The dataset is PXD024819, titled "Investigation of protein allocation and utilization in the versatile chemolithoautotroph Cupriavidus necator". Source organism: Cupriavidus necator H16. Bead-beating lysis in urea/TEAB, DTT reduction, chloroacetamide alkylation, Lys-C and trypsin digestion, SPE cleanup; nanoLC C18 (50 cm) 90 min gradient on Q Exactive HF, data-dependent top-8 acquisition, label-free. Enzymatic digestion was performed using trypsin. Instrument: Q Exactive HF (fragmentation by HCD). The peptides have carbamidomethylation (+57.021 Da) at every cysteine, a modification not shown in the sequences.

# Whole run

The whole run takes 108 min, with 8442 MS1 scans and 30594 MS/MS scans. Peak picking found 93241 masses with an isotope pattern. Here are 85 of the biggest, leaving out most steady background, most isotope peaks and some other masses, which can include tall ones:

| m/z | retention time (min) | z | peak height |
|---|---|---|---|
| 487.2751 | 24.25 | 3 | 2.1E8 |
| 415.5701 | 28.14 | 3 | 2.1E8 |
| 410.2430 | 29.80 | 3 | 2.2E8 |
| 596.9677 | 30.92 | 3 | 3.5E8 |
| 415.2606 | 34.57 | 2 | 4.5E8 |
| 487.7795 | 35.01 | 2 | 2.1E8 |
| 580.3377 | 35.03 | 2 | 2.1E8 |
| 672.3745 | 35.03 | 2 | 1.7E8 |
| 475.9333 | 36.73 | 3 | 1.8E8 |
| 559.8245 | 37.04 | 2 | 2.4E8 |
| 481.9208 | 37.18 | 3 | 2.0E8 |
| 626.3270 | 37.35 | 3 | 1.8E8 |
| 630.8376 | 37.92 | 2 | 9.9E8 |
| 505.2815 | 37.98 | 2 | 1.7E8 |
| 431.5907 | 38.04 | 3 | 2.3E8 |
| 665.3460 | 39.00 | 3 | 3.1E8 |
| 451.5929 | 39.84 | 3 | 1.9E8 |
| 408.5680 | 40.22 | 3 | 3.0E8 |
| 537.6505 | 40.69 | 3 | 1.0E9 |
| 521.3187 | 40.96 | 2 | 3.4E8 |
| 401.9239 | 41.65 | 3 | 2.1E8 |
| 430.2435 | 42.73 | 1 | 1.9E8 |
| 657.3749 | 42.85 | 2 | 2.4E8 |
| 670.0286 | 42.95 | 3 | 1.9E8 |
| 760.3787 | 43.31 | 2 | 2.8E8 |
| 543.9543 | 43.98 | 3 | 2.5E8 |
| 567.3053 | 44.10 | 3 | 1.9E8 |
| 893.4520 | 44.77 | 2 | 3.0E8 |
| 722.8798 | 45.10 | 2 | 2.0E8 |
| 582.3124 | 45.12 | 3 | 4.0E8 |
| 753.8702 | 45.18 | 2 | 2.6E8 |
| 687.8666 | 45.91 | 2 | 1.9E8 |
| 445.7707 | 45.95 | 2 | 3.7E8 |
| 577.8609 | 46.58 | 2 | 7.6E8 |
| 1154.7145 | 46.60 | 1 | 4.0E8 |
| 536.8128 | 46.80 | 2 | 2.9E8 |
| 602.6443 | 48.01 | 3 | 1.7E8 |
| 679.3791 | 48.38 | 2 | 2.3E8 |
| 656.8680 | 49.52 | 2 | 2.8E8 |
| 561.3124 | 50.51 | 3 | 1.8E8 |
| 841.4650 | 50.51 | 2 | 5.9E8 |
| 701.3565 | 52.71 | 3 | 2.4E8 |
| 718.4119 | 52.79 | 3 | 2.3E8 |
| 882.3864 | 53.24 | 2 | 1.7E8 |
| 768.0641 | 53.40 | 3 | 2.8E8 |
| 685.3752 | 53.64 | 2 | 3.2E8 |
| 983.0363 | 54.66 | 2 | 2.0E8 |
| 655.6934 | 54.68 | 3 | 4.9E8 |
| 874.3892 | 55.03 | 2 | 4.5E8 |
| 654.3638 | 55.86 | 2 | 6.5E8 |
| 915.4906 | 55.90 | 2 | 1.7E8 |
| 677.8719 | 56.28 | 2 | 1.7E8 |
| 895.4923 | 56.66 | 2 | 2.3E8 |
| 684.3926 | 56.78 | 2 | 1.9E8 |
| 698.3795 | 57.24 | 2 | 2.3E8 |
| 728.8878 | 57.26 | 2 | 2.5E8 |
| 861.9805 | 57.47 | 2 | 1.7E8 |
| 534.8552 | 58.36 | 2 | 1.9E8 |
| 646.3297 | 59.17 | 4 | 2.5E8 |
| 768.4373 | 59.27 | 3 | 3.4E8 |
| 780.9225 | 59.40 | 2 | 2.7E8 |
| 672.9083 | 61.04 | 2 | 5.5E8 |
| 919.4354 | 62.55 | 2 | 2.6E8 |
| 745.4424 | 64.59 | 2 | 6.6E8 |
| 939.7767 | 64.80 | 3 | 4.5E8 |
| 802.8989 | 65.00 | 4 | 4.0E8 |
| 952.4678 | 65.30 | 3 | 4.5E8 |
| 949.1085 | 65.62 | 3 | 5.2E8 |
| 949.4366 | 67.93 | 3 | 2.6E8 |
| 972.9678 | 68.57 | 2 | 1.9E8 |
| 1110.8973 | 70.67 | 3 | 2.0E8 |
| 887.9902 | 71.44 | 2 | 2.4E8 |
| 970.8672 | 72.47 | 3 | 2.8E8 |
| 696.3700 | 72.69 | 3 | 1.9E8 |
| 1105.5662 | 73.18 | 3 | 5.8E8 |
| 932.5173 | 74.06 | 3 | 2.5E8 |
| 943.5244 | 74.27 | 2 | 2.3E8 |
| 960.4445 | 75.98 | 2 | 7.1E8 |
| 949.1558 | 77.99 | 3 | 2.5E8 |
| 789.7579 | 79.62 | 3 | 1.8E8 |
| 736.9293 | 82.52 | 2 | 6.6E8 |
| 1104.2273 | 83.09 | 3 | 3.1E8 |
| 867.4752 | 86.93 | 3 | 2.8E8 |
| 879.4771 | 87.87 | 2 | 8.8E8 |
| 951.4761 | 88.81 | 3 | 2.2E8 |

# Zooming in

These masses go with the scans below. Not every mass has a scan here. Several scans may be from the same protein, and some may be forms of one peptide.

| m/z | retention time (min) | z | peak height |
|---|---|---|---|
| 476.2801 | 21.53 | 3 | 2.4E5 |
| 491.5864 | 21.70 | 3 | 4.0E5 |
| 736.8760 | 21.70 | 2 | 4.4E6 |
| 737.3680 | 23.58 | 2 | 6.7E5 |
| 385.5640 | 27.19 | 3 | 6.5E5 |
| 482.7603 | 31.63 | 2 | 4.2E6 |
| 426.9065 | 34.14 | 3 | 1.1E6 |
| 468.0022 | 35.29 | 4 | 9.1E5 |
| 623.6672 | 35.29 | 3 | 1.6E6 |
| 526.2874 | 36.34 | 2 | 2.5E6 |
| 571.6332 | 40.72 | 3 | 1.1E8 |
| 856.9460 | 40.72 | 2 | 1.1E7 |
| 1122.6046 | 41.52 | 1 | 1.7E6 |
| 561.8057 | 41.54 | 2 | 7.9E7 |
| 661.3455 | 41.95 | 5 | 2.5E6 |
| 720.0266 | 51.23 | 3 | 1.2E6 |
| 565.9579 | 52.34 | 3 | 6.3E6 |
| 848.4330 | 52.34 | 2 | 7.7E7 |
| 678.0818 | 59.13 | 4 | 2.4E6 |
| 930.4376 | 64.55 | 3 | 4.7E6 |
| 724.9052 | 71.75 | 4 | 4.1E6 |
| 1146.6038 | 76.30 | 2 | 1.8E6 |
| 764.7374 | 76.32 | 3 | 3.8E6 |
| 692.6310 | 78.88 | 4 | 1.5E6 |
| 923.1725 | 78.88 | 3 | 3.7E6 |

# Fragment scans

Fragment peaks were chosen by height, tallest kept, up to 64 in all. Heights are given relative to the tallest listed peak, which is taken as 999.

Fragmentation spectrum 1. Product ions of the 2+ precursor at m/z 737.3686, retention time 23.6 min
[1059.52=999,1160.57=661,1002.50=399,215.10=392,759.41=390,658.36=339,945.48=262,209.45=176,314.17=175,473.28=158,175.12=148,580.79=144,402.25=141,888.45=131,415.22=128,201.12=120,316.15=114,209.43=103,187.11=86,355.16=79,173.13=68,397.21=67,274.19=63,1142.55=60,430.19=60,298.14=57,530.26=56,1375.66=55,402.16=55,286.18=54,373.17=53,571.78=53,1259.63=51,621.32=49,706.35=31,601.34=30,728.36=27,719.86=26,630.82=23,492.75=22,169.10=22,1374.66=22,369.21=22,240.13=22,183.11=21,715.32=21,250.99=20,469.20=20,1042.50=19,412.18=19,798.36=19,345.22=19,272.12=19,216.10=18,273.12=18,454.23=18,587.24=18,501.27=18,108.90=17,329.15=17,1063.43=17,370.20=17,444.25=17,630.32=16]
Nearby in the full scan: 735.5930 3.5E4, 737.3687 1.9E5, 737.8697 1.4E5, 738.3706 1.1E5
Candidate sequences:
1. VN(+0.98)VTGGGETGQAGAVR | 0.99
Peak annotations:
m/z 1059.52: y12
m/z 1160.57: y13
m/z 1002.50: y11
m/z 215.10: b2
m/z 759.41: y8
m/z 658.36: y7
m/z 945.48: y10
m/z 314.17: b3
m/z 473.28: y5
m/z 175.12: y1
m/z 580.79: y13^2
m/z 402.25: y4
m/z 888.45: y9
m/z 415.22: b4
m/z 201.12: internal-VT
m/z 316.15: internal-N(+0.98)VT
m/z 187.11: a2
m/z 173.13: internal-VT-CO
m/z 397.21: b4-H2O
m/z 274.19: y2
m/z 1142.55: y13-H2O
m/z 298.14: internal-N(+0.98)VT-H2O
m/z 530.26: y12^2
m/z 286.18: a3
m/z 373.17: internal-N(+0.98)VTG
m/z 571.78: y13-H2O^2
m/z 1259.63: y14
m/z 621.32: y14-H2O^2
m/z 601.34: y6
m/z 728.36: precursor-H2O^2
m/z 630.82: y14^2 M+1
m/z 492.75: y11-H2O^2
m/z 1374.66: y15
m/z 183.11: internal-VT-H2O
m/z 715.32: b8
m/z 1042.50: y12-NH3
m/z 798.36: b9-H2O
m/z 345.22: y3
m/z 216.10: internal-TGG
m/z 273.12: internal-TGGG
m/z 454.23: b5-H2O
m/z 630.32: y14^2

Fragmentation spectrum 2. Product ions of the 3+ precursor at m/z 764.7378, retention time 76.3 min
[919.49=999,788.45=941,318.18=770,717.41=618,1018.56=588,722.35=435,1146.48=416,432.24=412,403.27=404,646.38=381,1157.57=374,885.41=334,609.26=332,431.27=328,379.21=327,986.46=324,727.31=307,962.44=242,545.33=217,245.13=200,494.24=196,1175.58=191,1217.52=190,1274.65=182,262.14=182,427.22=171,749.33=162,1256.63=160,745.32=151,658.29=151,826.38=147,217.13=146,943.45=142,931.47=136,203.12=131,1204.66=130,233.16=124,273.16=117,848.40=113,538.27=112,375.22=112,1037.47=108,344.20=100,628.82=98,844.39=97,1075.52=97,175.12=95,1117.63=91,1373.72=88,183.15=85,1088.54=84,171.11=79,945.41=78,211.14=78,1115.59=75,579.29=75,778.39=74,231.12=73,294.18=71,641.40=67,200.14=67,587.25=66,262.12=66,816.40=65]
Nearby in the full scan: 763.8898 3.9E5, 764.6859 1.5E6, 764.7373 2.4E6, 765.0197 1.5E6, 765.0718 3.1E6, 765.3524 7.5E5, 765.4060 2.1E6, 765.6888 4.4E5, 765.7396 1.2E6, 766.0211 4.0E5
Candidate sequences:
1. IGFIPLTDCASVVMAATLGLDK | 0.99
Peak annotations:
m/z 919.49: y9
m/z 788.45: y8
m/z 318.18: b3
m/z 717.41: y7
m/z 1018.56: y10
m/z 432.24: y4
m/z 403.27: a4
m/z 646.38: y6
m/z 1157.57: b11-H2O
m/z 431.27: b4
m/z 545.33: y5
m/z 1175.58: b11
m/z 1274.65: b12
m/z 262.14: y2
m/z 427.22: internal-PLTD
m/z 1256.63: b12-H2O
m/z 658.29: internal-PLTDCA
m/z 931.47: y18^2
m/z 203.12: internal-VM-CO
m/z 1204.66: y12
m/z 375.22: y3
m/z 1117.63: y11
m/z 1373.72: b13
m/z 183.15: internal-IP-CO
m/z 1088.54: b10
m/z 171.11: b2
m/z 211.14: internal-IP
m/z 231.12: internal-VM
m/z 641.40: b6
m/z 587.25: internal-PLTDC
Likely co-fragmented peptide: FGGVDCLVNLACTYLDDGFR, charge 3, m/z 764.69; its peaks: y1 175.12, b3 262.12, y3 379.21, y4 494.24, y5 609.26, y6 722.35, b7 749.33, b8 848.40, y7 885.41, b9 962.44, y8 986.46, b10 1075.52, y9 1146.48, y10 1217.52

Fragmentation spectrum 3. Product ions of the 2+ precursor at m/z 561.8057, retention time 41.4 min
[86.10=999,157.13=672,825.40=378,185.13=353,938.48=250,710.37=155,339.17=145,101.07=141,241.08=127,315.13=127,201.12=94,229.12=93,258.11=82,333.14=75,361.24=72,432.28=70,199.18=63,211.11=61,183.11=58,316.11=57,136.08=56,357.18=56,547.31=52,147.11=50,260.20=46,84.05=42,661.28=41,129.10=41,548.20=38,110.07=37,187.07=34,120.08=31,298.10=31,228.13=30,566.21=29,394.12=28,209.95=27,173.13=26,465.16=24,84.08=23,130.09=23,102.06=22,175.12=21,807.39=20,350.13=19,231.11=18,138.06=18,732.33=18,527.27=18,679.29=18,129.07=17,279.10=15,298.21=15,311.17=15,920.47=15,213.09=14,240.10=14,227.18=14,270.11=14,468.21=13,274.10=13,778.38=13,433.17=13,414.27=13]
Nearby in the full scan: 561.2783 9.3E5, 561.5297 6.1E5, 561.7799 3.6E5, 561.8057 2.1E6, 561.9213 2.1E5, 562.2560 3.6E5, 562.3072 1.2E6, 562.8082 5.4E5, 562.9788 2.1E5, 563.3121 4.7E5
Candidate sequences:
1. ALIDYDATLK | 0.99
Peak annotations:
m/z 86.10: immonium L/I
m/z 157.13: a2
m/z 825.40: y7
m/z 185.13: b2
m/z 938.48: y8
m/z 710.37: y6
m/z 201.12: internal-ID-CO
m/z 229.12: internal-ID
m/z 361.24: y3
m/z 432.28: y4
m/z 199.18: internal-LI-CO
m/z 136.08: immonium Y
m/z 547.31: y5
m/z 147.11: y1
m/z 260.20: y2
m/z 129.10: y1-H2O
m/z 187.07: internal-DA
m/z 394.12: internal-DYD
m/z 465.16: internal-DYDA
m/z 84.08: immonium K-NH3
m/z 130.09: y1-NH3
m/z 807.39: y7-H2O
m/z 350.13: internal-YDA
m/z 279.10: internal-DY
m/z 298.21: b3
m/z 920.47: y8-H2O
m/z 227.18: internal-LI
m/z 414.27: y4-H2O

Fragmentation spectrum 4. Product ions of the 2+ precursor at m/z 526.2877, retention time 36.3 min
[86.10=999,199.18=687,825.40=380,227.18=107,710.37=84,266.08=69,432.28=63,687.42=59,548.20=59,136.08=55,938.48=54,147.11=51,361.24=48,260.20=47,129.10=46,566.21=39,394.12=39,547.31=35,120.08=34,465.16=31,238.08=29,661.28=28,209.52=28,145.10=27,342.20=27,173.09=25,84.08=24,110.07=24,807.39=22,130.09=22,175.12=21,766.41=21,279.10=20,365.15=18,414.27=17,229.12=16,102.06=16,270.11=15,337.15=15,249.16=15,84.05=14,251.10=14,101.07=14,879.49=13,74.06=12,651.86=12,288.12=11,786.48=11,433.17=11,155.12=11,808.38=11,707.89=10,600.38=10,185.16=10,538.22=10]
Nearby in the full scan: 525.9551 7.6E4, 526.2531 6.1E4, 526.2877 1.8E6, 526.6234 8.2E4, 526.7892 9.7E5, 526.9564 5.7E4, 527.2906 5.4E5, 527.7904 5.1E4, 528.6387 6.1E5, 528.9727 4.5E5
Compared with scan 3, the neutral mass is about 71.04 Da lighter. Recurring here: that scan's y1, y2, y3, y4, y5, y6, y7 and y8. Moved by the same mass: scan 3's b3 to 227.18 (b2 here).
Candidate sequences:
1. LIDYDATLK | 0.99
Peak annotations:
m/z 86.10: immonium L/I
m/z 199.18: a2
m/z 825.40: y7
m/z 227.18: b2
m/z 710.37: y6
m/z 432.28: y4
m/z 136.08: immonium Y
m/z 938.48: y8
m/z 147.11: y1
m/z 361.24: y3
m/z 260.20: y2
m/z 129.10: y1-H2O
m/z 394.12: internal-DYD
m/z 547.31: y5
m/z 465.16: internal-DYDA
m/z 145.10: internal-AT-CO
m/z 342.20: b3
m/z 173.09: internal-AT
m/z 84.08: immonium K-NH3
m/z 807.39: y7-H2O
m/z 130.09: y1-NH3
m/z 279.10: internal-DY
m/z 414.27: y4-H2O
m/z 229.12: internal-ID
m/z 270.11: internal-DAT-H2O
m/z 251.10: internal-DY-CO
m/z 74.06: immonium T
m/z 288.12: internal-DAT

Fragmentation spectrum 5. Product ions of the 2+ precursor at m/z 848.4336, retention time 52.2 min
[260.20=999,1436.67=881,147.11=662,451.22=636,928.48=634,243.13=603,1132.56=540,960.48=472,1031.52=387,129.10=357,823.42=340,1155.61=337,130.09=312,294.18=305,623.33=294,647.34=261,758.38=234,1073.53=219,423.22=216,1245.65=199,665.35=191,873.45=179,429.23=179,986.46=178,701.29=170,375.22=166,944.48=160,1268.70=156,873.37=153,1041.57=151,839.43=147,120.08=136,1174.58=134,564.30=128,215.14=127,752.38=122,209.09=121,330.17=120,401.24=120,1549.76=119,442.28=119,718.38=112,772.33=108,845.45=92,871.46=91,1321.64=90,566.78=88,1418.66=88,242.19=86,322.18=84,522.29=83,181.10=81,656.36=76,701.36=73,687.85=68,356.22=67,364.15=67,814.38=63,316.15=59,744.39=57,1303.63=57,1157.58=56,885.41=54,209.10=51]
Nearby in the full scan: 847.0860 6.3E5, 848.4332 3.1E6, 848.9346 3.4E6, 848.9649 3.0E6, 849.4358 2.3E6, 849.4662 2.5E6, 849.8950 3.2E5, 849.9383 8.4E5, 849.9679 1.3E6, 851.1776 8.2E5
Candidate sequences:
1. (-17.03)-QPLELTAHAETFDIK | 0.99
Peak annotations:
m/z 260.20: y2
m/z 1436.67: b13
m/z 147.11: y1
m/z 451.22: b4
m/z 243.13: internal-LE
m/z 1132.56: y10
m/z 960.48: y8
m/z 1031.52: y9
m/z 129.10: y1-H2O
m/z 823.42: y7
m/z 130.09: y1-NH3
m/z 294.18: a3
m/z 623.33: y5
m/z 647.34: b6-H2O
m/z 1073.53: b10
m/z 423.22: a4
m/z 1245.65: y11
m/z 665.35: b6
m/z 873.45: b8
m/z 375.22: y3
m/z 944.48: b9
m/z 839.43: precursor-H2O^2
m/z 120.08: immonium F
m/z 1174.58: b11
m/z 564.30: b5
m/z 752.38: y6
m/z 209.09: b2
m/z 1549.76: b14
m/z 718.38: b7-H2O
m/z 845.45: a8
m/z 1321.64: b12
m/z 566.78: y10^2
m/z 1418.66: b13-H2O
m/z 242.19: y2-H2O
m/z 322.18: b3
m/z 522.29: y4
m/z 181.10: a2
m/z 687.85: y12^2
m/z 356.22: internal-LEL
m/z 364.15: internal-TFD
m/z 744.39: y13^2
m/z 1303.63: b12-H2O
m/z 209.10: internal-AH
Likely co-fragmented peptide: ITDVINIGIGGSDLGPR, charge 2, m/z 848.97; its peaks: b2 215.14, b3 330.17, b4 429.23, y4 442.28, b6 656.36, y7 701.36, y8 758.38, y9 871.46, y10 928.48, y11 1041.57, y12 1155.61, y13 1268.70

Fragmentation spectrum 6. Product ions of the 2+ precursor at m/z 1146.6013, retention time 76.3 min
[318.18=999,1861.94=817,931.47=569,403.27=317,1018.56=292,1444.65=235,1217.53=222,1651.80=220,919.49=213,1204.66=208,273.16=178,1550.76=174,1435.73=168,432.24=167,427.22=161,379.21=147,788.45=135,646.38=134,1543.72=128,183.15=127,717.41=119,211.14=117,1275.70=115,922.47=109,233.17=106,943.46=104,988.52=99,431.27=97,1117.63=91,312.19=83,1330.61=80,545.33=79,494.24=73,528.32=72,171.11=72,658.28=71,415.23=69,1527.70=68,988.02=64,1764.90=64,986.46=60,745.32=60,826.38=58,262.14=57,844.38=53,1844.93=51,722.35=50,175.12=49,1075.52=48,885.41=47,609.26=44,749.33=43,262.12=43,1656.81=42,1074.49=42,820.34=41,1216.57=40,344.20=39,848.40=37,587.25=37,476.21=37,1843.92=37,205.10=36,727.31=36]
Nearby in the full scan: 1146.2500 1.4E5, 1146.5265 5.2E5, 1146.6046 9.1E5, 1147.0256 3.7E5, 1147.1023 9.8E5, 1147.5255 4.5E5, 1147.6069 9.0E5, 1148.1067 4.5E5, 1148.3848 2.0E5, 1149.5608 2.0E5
Same neutral mass as scan 2, in a different charge state and at about the same time. Shared peaks include that scan's y6, y7, y8, y9, y10, y11, y12 and y18^2.
Candidate sequences:
1. IGFIPLTDCASVVMAATLGLDK | 0.99
Peak annotations:
m/z 318.18: b3
m/z 1861.94: y18
m/z 931.47: y18^2
m/z 403.27: a4
m/z 1018.56: y10
m/z 1651.80: y16
m/z 919.49: y9
m/z 1204.66: y12
m/z 1550.76: y15
m/z 1435.73: y14
m/z 432.24: y4
m/z 427.22: internal-PLTD
m/z 788.45: y8
m/z 646.38: y6
m/z 183.15: internal-IP-CO
m/z 717.41: y7
m/z 211.14: internal-IP
m/z 1275.70: y13
m/z 922.47: y18-H2O^2
m/z 988.52: y19^2 M+1
m/z 431.27: b4
m/z 1117.63: y11
m/z 312.19: internal-PLT
m/z 545.33: y5
m/z 528.32: b5
m/z 171.11: b2
m/z 658.28: internal-PLTDCA
m/z 415.23: internal-GFIP
m/z 988.02: y19^2
m/z 1764.90: y17
m/z 262.14: y2
m/z 1844.93: y18-NH3
m/z 587.25: internal-PLTDC
m/z 1843.92: y18-H2O
m/z 205.10: internal-GF

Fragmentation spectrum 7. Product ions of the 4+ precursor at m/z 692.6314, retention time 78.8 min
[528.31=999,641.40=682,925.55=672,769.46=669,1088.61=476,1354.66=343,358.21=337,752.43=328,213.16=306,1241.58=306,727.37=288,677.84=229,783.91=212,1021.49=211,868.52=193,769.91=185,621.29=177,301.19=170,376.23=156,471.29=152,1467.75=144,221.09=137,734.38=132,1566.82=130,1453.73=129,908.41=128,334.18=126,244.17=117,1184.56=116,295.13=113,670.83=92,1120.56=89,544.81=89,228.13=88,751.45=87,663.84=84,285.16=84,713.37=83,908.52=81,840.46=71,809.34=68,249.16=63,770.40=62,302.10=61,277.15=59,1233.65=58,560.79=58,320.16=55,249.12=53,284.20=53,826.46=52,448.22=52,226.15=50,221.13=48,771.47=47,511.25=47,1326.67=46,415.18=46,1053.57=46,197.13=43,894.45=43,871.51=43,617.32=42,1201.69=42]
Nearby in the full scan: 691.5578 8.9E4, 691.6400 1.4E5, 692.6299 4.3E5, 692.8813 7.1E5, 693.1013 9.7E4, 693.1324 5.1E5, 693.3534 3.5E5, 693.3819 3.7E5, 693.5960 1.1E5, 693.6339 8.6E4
Candidate sequences:
1. LVN(+0.98)GELDAAHVLYGLIYGVQLGIGGPK | 0.90
Peak annotations:
m/z 528.31: y6
m/z 641.40: y7
m/z 925.55: y10
m/z 769.46: y8
m/z 1088.61: y11
m/z 358.21: y4
m/z 752.43: y8-NH3
m/z 213.16: b2
m/z 727.37: b14^2
m/z 783.91: b15^2
m/z 1021.49: b10
m/z 868.52: y9
m/z 301.19: y3
m/z 471.29: y5
m/z 221.09: internal-YG
m/z 1566.82: b15
m/z 1453.73: b14
m/z 334.18: internal-LYG
m/z 244.17: y2
m/z 1120.56: b11
m/z 544.81: y11^2
m/z 228.13: internal-VQ
m/z 285.16: internal-GVQ
m/z 908.52: y10-NH3
m/z 840.46: b16^2
m/z 249.16: internal-LY-CO
m/z 302.10: internal-N(+0.98)GE
m/z 277.15: internal-LY
m/z 1233.65: b12
m/z 560.79: b11^2
m/z 320.16: internal-YGV
m/z 284.20: internal-GLI
m/z 448.22: internal-YGVQ
m/z 226.15: y2-H2O
m/z 511.25: b10^2
m/z 415.18: internal-N(+0.98)GEL
m/z 617.32: b12^2
m/z 1201.69: y12

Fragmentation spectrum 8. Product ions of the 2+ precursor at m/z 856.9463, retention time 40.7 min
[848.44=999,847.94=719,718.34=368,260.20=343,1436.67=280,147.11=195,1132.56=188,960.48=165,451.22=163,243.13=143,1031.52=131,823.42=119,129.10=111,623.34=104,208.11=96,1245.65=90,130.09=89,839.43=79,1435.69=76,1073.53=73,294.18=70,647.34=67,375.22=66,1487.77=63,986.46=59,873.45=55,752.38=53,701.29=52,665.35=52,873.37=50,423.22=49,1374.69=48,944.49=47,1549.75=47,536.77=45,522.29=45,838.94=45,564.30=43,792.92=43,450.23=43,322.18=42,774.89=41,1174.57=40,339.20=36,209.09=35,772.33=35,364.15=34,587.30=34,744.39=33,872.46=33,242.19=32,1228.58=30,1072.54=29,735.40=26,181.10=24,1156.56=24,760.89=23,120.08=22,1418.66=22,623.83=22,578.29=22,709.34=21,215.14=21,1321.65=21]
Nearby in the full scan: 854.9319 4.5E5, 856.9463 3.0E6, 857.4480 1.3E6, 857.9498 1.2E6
Compared with scan 5, this peptide measures about 17.03 Da heavier. The peaks in common include scan 5's y5, y6, y7, y8, y9, y10, y11 and y13^2. Moved by the same mass: that scan's b3 to 339.20.
Candidate sequences:
1. QPLELTAHAETFDIK | 0.99
Peak annotations:
m/z 848.44: precursor-NH3^2
m/z 847.94: precursor-H2O^2
m/z 718.34: b13-H2O^2
m/z 260.20: y2
m/z 1436.67: b13-NH3
m/z 147.11: y1
m/z 1132.56: y10
m/z 960.48: y8
m/z 451.22: b4-NH3
m/z 243.13: internal-LE
m/z 1031.52: y9
m/z 823.42: y7
m/z 129.10: y1-H2O
m/z 623.34: y5
m/z 208.11: b2-H2O
m/z 1245.65: y11
m/z 130.09: y1-NH3
m/z 1435.69: b13-H2O
m/z 1073.53: b10-NH3
m/z 375.22: y3
m/z 1487.77: y13
m/z 873.45: b8-NH3
m/z 752.38: y6
m/z 665.35: b6-NH3
m/z 1374.69: y12
m/z 944.49: b9-NH3
m/z 1549.75: b14-NH3
m/z 536.77: b10-H2O^2
m/z 522.29: y4
m/z 564.30: b5-NH3
m/z 792.92: y14^2
m/z 450.23: b4-H2O
m/z 322.18: b3-NH3
m/z 774.89: b14-H2O^2
m/z 1174.57: b11-NH3
m/z 339.20: b3
m/z 209.09: b2-NH3
m/z 364.15: internal-TFD
m/z 587.30: b11-H2O^2
m/z 744.39: y13^2
m/z 872.46: b8-H2O
m/z 242.19: y2-H2O
m/z 1072.54: b10-H2O
m/z 735.40: b7-H2O
m/z 120.08: immonium F
m/z 215.14: internal-LT
m/z 1321.65: b12-NH3

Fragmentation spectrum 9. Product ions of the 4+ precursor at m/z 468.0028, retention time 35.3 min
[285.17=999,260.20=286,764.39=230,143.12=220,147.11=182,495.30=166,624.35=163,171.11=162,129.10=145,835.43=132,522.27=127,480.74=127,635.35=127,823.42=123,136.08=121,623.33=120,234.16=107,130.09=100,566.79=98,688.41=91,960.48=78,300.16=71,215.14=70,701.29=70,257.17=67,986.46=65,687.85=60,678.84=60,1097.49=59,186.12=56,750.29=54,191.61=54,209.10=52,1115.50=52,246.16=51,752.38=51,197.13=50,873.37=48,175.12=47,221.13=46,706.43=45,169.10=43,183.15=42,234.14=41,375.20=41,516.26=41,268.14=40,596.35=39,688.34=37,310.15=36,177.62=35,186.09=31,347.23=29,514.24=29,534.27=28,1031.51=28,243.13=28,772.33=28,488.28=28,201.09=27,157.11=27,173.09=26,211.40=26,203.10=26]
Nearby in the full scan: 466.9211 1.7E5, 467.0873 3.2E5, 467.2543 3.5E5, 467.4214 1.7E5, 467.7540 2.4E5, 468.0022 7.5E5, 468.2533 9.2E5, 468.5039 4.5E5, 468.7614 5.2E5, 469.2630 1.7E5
Against scan 8, the neutral mass is about 156.10 Da heavier. The peaks in common include scan 8's y1, y2, y6, y7, y8 and y9. Shifted by that mass: scan 8's b3 to 495.30 (b4 here).
Candidate sequences:
1. RQPLELTAHAETFDIK | 0.99
Peak annotations:
m/z 285.17: b2
m/z 260.20: y2
m/z 147.11: y1
m/z 495.30: b4
m/z 624.35: b5
m/z 129.10: y1-H2O
m/z 480.74: y8^2
m/z 823.42: y7
m/z 130.09: y1-NH3
m/z 566.79: y10^2
m/z 960.48: y8
m/z 215.14: internal-LT
m/z 257.17: a2
m/z 687.85: y12^2
m/z 678.84: y12-H2O^2
m/z 191.61: b3^2
m/z 209.10: internal-AH
m/z 752.38: y6
m/z 197.13: internal-LT-H2O
m/z 516.26: y9^2
m/z 268.14: b2-NH3
m/z 596.35: a5
m/z 310.15: internal-TAH
m/z 1031.51: y9
m/z 243.13: internal-LE
m/z 201.09: internal-AE
m/z 173.09: internal-TA

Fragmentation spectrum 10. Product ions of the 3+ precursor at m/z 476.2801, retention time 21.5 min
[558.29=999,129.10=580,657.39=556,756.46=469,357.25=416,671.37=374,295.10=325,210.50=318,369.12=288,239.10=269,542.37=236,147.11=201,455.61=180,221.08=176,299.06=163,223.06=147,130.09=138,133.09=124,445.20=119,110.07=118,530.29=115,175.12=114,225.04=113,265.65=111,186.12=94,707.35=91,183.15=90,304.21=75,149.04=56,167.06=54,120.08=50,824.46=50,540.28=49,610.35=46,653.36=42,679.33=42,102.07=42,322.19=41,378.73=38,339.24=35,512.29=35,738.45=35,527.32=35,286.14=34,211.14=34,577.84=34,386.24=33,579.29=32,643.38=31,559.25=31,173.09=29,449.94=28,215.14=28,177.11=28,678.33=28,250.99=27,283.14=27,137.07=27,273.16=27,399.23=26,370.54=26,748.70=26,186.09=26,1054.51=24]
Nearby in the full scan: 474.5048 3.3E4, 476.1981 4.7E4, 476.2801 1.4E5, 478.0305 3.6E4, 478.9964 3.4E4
Candidate sequences:
1. SGKGDIIVN(+0.98)GKPIK | 0.99
Peak annotations:
m/z 558.29: b6
m/z 129.10: y1-H2O
m/z 657.39: y6
m/z 756.46: y7
m/z 357.25: y3
m/z 671.37: b7
m/z 542.37: y5
m/z 147.11: y1
m/z 130.09: y1-NH3
m/z 445.20: b5
m/z 530.29: a6
m/z 186.12: internal-GK
m/z 183.15: internal-PI-CO
m/z 540.28: b6-H2O
m/z 653.36: b7-H2O
m/z 378.73: y7^2
m/z 339.24: y3-H2O
m/z 286.14: internal-GDI
m/z 211.14: internal-PI
m/z 577.84: y11^2
m/z 643.38: a7
m/z 273.16: b3
m/z 399.23: internal-GDII

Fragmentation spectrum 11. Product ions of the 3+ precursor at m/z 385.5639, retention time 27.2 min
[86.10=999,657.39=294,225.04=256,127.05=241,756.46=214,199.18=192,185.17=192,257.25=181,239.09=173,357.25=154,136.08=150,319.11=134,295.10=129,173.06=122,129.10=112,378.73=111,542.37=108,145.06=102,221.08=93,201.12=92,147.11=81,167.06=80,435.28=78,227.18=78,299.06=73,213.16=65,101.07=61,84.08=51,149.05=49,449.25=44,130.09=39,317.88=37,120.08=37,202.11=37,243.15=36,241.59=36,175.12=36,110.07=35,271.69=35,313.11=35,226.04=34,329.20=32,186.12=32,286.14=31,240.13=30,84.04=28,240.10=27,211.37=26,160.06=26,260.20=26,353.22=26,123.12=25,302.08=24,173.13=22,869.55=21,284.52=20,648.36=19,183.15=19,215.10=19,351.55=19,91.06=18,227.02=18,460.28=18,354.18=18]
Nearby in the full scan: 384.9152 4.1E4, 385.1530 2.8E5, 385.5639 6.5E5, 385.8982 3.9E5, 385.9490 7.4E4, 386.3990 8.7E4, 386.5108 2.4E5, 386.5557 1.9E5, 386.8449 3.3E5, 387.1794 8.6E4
Compared with scan 10, this peptide measures about 272.15 Da lighter. The peaks in common include that scan's y1, y3, y5, y6, y7 and y7^2. Shifted by that mass: that scan's b5 to 173.06 (b2 here), b6 to 286.14 (b3 here).
Candidate sequences:
1. GDIIVN(+0.98)GKPIK | 0.99
Peak annotations:
m/z 86.10: immonium L/I
m/z 657.39: y6
m/z 756.46: y7
m/z 199.18: internal-II-CO
m/z 185.17: internal-IV-CO
m/z 357.25: y3
m/z 173.06: b2
m/z 129.10: y1-H2O
m/z 378.73: y7^2
m/z 542.37: y5
m/z 145.06: a2
m/z 147.11: y1
m/z 435.28: y8^2
m/z 227.18: internal-II
m/z 213.16: internal-IV
m/z 84.08: immonium K-NH3
m/z 130.09: y1-NH3
m/z 271.69: y5^2
m/z 329.20: y6^2
m/z 186.12: internal-GK
m/z 286.14: b3
m/z 260.20: y2
m/z 869.55: y8
m/z 215.10: internal-VN(+0.98)

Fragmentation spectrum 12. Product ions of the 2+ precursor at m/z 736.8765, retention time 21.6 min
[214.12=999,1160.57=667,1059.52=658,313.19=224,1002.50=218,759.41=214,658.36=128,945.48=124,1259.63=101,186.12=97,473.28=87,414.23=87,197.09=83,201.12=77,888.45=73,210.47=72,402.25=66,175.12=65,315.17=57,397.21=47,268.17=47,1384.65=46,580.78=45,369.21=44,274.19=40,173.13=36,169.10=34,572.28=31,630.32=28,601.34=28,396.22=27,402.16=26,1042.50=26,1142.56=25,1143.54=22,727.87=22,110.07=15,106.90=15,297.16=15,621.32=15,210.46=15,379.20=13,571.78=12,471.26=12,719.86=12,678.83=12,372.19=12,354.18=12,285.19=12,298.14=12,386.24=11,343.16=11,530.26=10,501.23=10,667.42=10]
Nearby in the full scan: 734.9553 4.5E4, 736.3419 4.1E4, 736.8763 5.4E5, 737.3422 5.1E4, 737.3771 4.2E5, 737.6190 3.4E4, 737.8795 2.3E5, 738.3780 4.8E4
Relative to scan 1, the neutral mass is about 0.98 Da lighter. The peaks in common include scan 1's y10, y11, y12, y12^2, y13, y13^2, y14 and y14^2. Shifted by that mass: that scan's b2 to 214.12, b3 to 313.19, b4 to 414.23.
Candidate sequences:
1. VNVTGGGETGQAGAVR | 0.99
Peak annotations:
m/z 214.12: b2
m/z 1160.57: y13
m/z 1059.52: y12
m/z 313.19: b3
m/z 1002.50: y11
m/z 759.41: y8
m/z 658.36: y7
m/z 945.48: y10
m/z 1259.63: y14
m/z 186.12: a2
m/z 473.28: y5
m/z 414.23: b4
m/z 197.09: b2-NH3
m/z 201.12: internal-VT
m/z 888.45: y9
m/z 402.25: y4
m/z 175.12: y1
m/z 315.17: internal-NVT
m/z 397.21: b4-NH3
m/z 580.78: y13^2
m/z 274.19: y2
m/z 173.13: internal-VT-CO
m/z 630.32: y14^2
m/z 601.34: y6
m/z 396.22: b4-H2O
m/z 1142.56: y13-H2O
m/z 1143.54: y13-NH3
m/z 727.87: precursor-H2O^2
m/z 297.16: internal-NVT-H2O
m/z 621.32: y14-H2O^2
m/z 571.78: y13-H2O^2
m/z 471.26: b5
m/z 678.83: y15-NH3^2
m/z 372.19: internal-NVTG
m/z 285.19: a3
m/z 386.24: a4
m/z 530.26: y12^2

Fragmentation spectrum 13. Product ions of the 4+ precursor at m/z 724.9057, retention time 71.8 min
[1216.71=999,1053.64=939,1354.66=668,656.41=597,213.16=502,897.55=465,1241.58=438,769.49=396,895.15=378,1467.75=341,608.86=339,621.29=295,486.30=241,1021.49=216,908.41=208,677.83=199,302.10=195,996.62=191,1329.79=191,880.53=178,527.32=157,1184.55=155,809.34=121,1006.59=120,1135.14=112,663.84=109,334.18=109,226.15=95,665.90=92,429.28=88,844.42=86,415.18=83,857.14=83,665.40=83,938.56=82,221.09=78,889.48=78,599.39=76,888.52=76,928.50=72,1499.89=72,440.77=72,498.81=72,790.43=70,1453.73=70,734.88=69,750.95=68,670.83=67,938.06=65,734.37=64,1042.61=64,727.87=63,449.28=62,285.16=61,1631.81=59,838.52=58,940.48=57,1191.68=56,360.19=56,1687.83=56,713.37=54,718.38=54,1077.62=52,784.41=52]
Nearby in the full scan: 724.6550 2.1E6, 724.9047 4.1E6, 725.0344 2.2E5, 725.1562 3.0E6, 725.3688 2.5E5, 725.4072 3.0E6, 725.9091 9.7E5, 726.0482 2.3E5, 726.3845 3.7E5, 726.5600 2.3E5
Candidate sequences:
1. LVN(+0.98)GELDAAHVLYGLIYGVQLGIGGPKK with an M+1 precursor | 0.90
Peak annotations:
m/z 1216.71: y12
m/z 1053.64: y11
m/z 656.41: y7
m/z 213.16: b2
m/z 897.55: y9
m/z 769.49: y8
m/z 895.15: y26^3
m/z 608.86: y12^2
m/z 486.30: y5
m/z 1021.49: b10
m/z 302.10: internal-N(+0.98)GE
m/z 996.62: y10
m/z 1329.79: y13
m/z 880.53: y9-NH3
m/z 527.32: y11^2
m/z 1006.59: y19^2
m/z 1135.14: y22^2
m/z 334.18: internal-LYG
m/z 226.15: internal-PK
m/z 665.90: y13^2 M+1
m/z 429.28: y4
m/z 415.18: internal-N(+0.98)GEL
m/z 665.40: y13^2
m/z 938.56: y18^2 M+1
m/z 221.09: internal-YG
m/z 599.39: y6
m/z 888.52: y17^2
m/z 1499.89: y15
m/z 440.77: y9-NH3^2
m/z 498.81: y10^2
m/z 1453.73: b14
m/z 938.06: y18^2
m/z 449.28: y9^2
m/z 285.16: internal-GVQ
m/z 1191.68: y23^2
m/z 1077.62: y21^2

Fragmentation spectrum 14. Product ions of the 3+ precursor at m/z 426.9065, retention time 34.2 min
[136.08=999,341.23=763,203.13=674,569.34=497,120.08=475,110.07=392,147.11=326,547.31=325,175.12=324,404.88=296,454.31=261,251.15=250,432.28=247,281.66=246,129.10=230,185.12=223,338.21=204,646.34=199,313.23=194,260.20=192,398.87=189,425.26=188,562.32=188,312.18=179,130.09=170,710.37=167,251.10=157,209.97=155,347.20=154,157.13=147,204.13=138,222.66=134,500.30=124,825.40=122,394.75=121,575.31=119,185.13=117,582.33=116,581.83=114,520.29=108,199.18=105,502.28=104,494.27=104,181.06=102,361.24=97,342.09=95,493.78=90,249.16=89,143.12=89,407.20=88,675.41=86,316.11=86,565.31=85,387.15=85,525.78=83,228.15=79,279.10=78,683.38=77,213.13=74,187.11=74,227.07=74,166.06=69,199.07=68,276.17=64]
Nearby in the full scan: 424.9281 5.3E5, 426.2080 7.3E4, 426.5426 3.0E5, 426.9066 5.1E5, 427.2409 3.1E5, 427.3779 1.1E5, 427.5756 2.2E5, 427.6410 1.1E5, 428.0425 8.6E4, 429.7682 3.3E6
Relative to scan 3, this peptide measures about 156.10 Da heavier. Recurring here: that scan's y1, y2, y3, y4, y5, y6 and y7. Shifted by that mass: that scan's b2 to 341.23 (b3 here), b3 to 454.31 (b4 here).
Candidate sequences:
1. RALIDYDATLK | 0.99
Peak annotations:
m/z 136.08: immonium Y
m/z 341.23: b3
m/z 569.34: b5
m/z 147.11: y1
m/z 547.31: y5
m/z 454.31: b4
m/z 432.28: y4
m/z 129.10: y1-H2O
m/z 313.23: a3
m/z 260.20: y2
m/z 130.09: y1-NH3
m/z 710.37: y6
m/z 825.40: y7
m/z 361.24: y3
m/z 228.15: b2
m/z 276.17: b5-H2O^2

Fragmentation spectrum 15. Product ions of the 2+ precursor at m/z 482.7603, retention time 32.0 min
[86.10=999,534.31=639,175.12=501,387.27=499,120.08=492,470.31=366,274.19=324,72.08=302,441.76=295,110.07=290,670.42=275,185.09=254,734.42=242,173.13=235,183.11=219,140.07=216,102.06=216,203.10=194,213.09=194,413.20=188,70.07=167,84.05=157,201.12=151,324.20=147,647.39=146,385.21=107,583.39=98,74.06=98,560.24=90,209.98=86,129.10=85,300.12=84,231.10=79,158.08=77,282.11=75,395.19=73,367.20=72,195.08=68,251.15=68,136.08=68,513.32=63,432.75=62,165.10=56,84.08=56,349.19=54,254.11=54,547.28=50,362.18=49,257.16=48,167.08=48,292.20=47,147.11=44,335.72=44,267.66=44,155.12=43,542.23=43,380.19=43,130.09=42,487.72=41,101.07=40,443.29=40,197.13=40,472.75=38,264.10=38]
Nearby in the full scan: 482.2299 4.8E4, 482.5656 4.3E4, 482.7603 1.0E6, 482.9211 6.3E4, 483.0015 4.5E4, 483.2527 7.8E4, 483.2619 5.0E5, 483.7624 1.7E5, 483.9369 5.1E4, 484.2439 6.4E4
Candidate sequences:
1. ETSLM(+15.99)IVR | 0.99
Peak annotations:
m/z 86.10: immonium L/I
m/z 534.31: y4
m/z 175.12: y1
m/z 387.27: y3
m/z 470.31: y4-CH4SO
m/z 274.19: y2
m/z 72.08: immonium V
m/z 670.42: y6-CH4SO
m/z 734.42: y6
m/z 173.13: internal-SL-CO
m/z 183.11: internal-SL-H2O
m/z 102.06: a1
m/z 203.10: a2
m/z 213.09: b2-H2O
m/z 413.20: b4-H2O
m/z 84.05: immonium E-H2O
m/z 201.12: internal-SL
m/z 324.20: y5^2
m/z 647.39: y5
m/z 583.39: y5-CH4SO
m/z 74.06: immonium T
m/z 560.24: b5-H2O
m/z 300.12: b3-H2O
m/z 231.10: b2
m/z 257.16: y2-NH3
m/z 292.20: y5-CH4SO^2
m/z 267.66: y4^2

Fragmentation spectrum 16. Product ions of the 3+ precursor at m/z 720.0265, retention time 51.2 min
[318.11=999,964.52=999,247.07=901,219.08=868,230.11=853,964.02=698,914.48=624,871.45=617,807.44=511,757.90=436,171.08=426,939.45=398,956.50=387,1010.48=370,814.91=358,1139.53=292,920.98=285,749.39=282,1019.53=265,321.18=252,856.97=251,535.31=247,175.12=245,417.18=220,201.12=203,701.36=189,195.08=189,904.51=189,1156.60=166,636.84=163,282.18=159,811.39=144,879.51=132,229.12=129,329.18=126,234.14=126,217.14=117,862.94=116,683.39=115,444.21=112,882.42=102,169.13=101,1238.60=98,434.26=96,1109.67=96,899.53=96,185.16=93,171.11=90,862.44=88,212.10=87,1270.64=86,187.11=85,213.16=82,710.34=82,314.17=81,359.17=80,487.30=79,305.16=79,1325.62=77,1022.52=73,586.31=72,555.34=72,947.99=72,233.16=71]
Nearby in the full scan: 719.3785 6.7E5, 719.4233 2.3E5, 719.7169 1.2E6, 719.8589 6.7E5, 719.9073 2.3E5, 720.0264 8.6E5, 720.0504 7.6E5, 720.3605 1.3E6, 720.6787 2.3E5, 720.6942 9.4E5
Candidate sequences:
1. DMAVLMNLNHN(+0.98)GQAITLSSK | 0.99
Peak annotations:
m/z 318.11: b3
m/z 247.07: b2
m/z 219.08: a2
m/z 871.45: y16^2
m/z 956.50: y18^2
m/z 814.91: y15^2
m/z 1139.53: b10
m/z 920.98: y17^2
m/z 749.39: y14^2
m/z 1019.53: y10
m/z 321.18: y3
m/z 535.31: y5
m/z 417.18: b4
m/z 201.12: internal-LS
m/z 904.51: y9
m/z 1156.60: y11
m/z 234.14: y2
m/z 862.94: y16-NH3^2
m/z 434.26: y4
m/z 185.16: internal-VL-CO
m/z 171.11: internal-AV
m/z 862.44: y16-H2O^2
m/z 1270.64: y12
m/z 213.16: internal-VL
m/z 359.17: internal-LMN
m/z 947.99: y18-NH3^2

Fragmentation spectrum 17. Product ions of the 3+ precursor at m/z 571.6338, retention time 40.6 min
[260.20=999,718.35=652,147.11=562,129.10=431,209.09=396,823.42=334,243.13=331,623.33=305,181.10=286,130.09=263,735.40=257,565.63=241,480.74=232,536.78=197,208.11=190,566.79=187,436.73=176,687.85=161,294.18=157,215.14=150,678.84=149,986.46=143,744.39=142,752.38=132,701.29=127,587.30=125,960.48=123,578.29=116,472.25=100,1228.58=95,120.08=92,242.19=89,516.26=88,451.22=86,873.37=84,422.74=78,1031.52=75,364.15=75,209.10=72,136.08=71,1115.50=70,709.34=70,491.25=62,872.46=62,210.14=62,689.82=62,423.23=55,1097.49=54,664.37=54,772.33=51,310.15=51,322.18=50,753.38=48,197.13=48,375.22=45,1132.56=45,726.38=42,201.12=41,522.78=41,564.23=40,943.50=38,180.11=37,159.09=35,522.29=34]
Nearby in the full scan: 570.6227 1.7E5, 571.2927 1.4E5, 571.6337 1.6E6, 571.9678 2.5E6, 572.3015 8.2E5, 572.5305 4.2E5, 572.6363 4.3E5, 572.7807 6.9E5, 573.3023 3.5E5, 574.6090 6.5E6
Same neutral mass as scan 8, at another charge and at about the same time. The peaks in common include that scan's y3, y4, y6, y7, y8, y9, y10 and y13^2.
Candidate sequences:
1. QPLELTAHAETFDIK | 0.99
Peak annotations:
m/z 260.20: y2
m/z 718.35: b13-H2O^2
m/z 147.11: y1
m/z 129.10: y1-H2O
m/z 209.09: b2-NH3
m/z 823.42: y7
m/z 243.13: internal-LE
m/z 130.09: y1-NH3
m/z 735.40: b7-H2O
m/z 565.63: precursor-H2O^3
m/z 480.74: y8^2
m/z 536.78: b10-H2O^2
m/z 208.11: b2-H2O
m/z 566.79: y10^2
m/z 436.73: b8-H2O^2
m/z 687.85: y12^2
m/z 215.14: internal-LT
m/z 678.84: y12-H2O^2
m/z 744.39: y13^2
m/z 752.38: y6
m/z 587.30: b11-H2O^2
m/z 960.48: y8
m/z 472.25: b9-H2O^2
m/z 120.08: immonium F
m/z 242.19: y2-H2O
m/z 516.26: y9^2
m/z 451.22: b4-NH3
m/z 1031.52: y9
m/z 364.15: internal-TFD
m/z 209.10: internal-AH
m/z 872.46: b8-H2O
m/z 664.37: b6-H2O
m/z 310.15: internal-TAH
m/z 322.18: b3-NH3
m/z 197.13: internal-LT-H2O
m/z 375.22: y3
m/z 1132.56: y10
m/z 943.50: b9-H2O
m/z 522.29: y4

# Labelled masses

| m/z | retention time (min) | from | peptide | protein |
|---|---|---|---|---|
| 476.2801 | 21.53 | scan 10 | SGKGDIIVN(+0.98)GKPIK | rpsI |
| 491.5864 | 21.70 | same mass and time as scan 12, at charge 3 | VNVTGGGETGQAGAVR | rpsI |
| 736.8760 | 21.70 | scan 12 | VNVTGGGETGQAGAVR | rpsI |
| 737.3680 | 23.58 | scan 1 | VN(+0.98)VTGGGETGQAGAVR | rpsI |
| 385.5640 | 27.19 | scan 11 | GDIIVN(+0.98)GKPIK | rpsI |
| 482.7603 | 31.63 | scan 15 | ETSLM(+15.99)IVR | rpsI |
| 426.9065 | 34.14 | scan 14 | RALIDYDATLK | rpsI |
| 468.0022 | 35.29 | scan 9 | RQPLELTAHAETFDIK | rpsI |
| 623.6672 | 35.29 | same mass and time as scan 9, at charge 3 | RQPLELTAHAETFDIK | rpsI |
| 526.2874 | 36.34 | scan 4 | LIDYDATLK | rpsI |
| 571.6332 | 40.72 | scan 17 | QPLELTAHAETFDIK | rpsI |
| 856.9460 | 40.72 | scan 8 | QPLELTAHAETFDIK | rpsI |
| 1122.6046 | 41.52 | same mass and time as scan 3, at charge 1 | ALIDYDATLK | rpsI |
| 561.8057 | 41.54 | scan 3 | ALIDYDATLK | rpsI |
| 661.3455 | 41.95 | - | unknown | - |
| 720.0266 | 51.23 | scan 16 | DMAVLMNLNHN(+0.98)GQAITLSSK | ABC-type transporter, periplasmic component: NitT family (Q0KER1) |
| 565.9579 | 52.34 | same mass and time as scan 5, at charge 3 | (-17.03)-QPLELTAHAETFDIK | rpsI |
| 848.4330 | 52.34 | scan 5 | (-17.03)-QPLELTAHAETFDIK | rpsI |
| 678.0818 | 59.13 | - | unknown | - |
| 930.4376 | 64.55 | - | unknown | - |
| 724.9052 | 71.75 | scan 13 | LVN(+0.98)GELDAAHVLYGLIYGVQLGIGGPKK with an M+1 precursor | ABC-type transporter, periplasmic component: NitT family (Q0KER1) |
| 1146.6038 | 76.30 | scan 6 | IGFIPLTDCASVVMAATLGLDK | ABC-type transporter, periplasmic component: NitT family (Q0KER1) |
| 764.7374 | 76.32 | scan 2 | IGFIPLTDCASVVMAATLGLDK | ABC-type transporter, periplasmic component: NitT family (Q0KER1) |
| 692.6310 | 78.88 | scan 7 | LVN(+0.98)GELDAAHVLYGLIYGVQLGIGGPK | ABC-type transporter, periplasmic component: NitT family (Q0KER1) |
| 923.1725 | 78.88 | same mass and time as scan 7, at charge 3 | LVN(+0.98)GELDAAHVLYGLIYGVQLGIGGPK | ABC-type transporter, periplasmic component: NitT family (Q0KER1) |

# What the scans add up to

- Scans 1, 3, 4, 5, 8, 9, 10, 11, 12, 14, 15 and 17: 9 peptides of Small ribosomal subunit protein uS9 (rpsI, Q0KED8). These scans cover residues 23-36, 42-80 and 85-95 of its 130 residues.
- Scans 2, 6, 7, 13 and 16: 4 peptides of ABC-type transporter, periplasmic component: NitT family (H16_A0359, Q0KER1). These scans cover residues 70-91 and 112-159 of its 436 residues.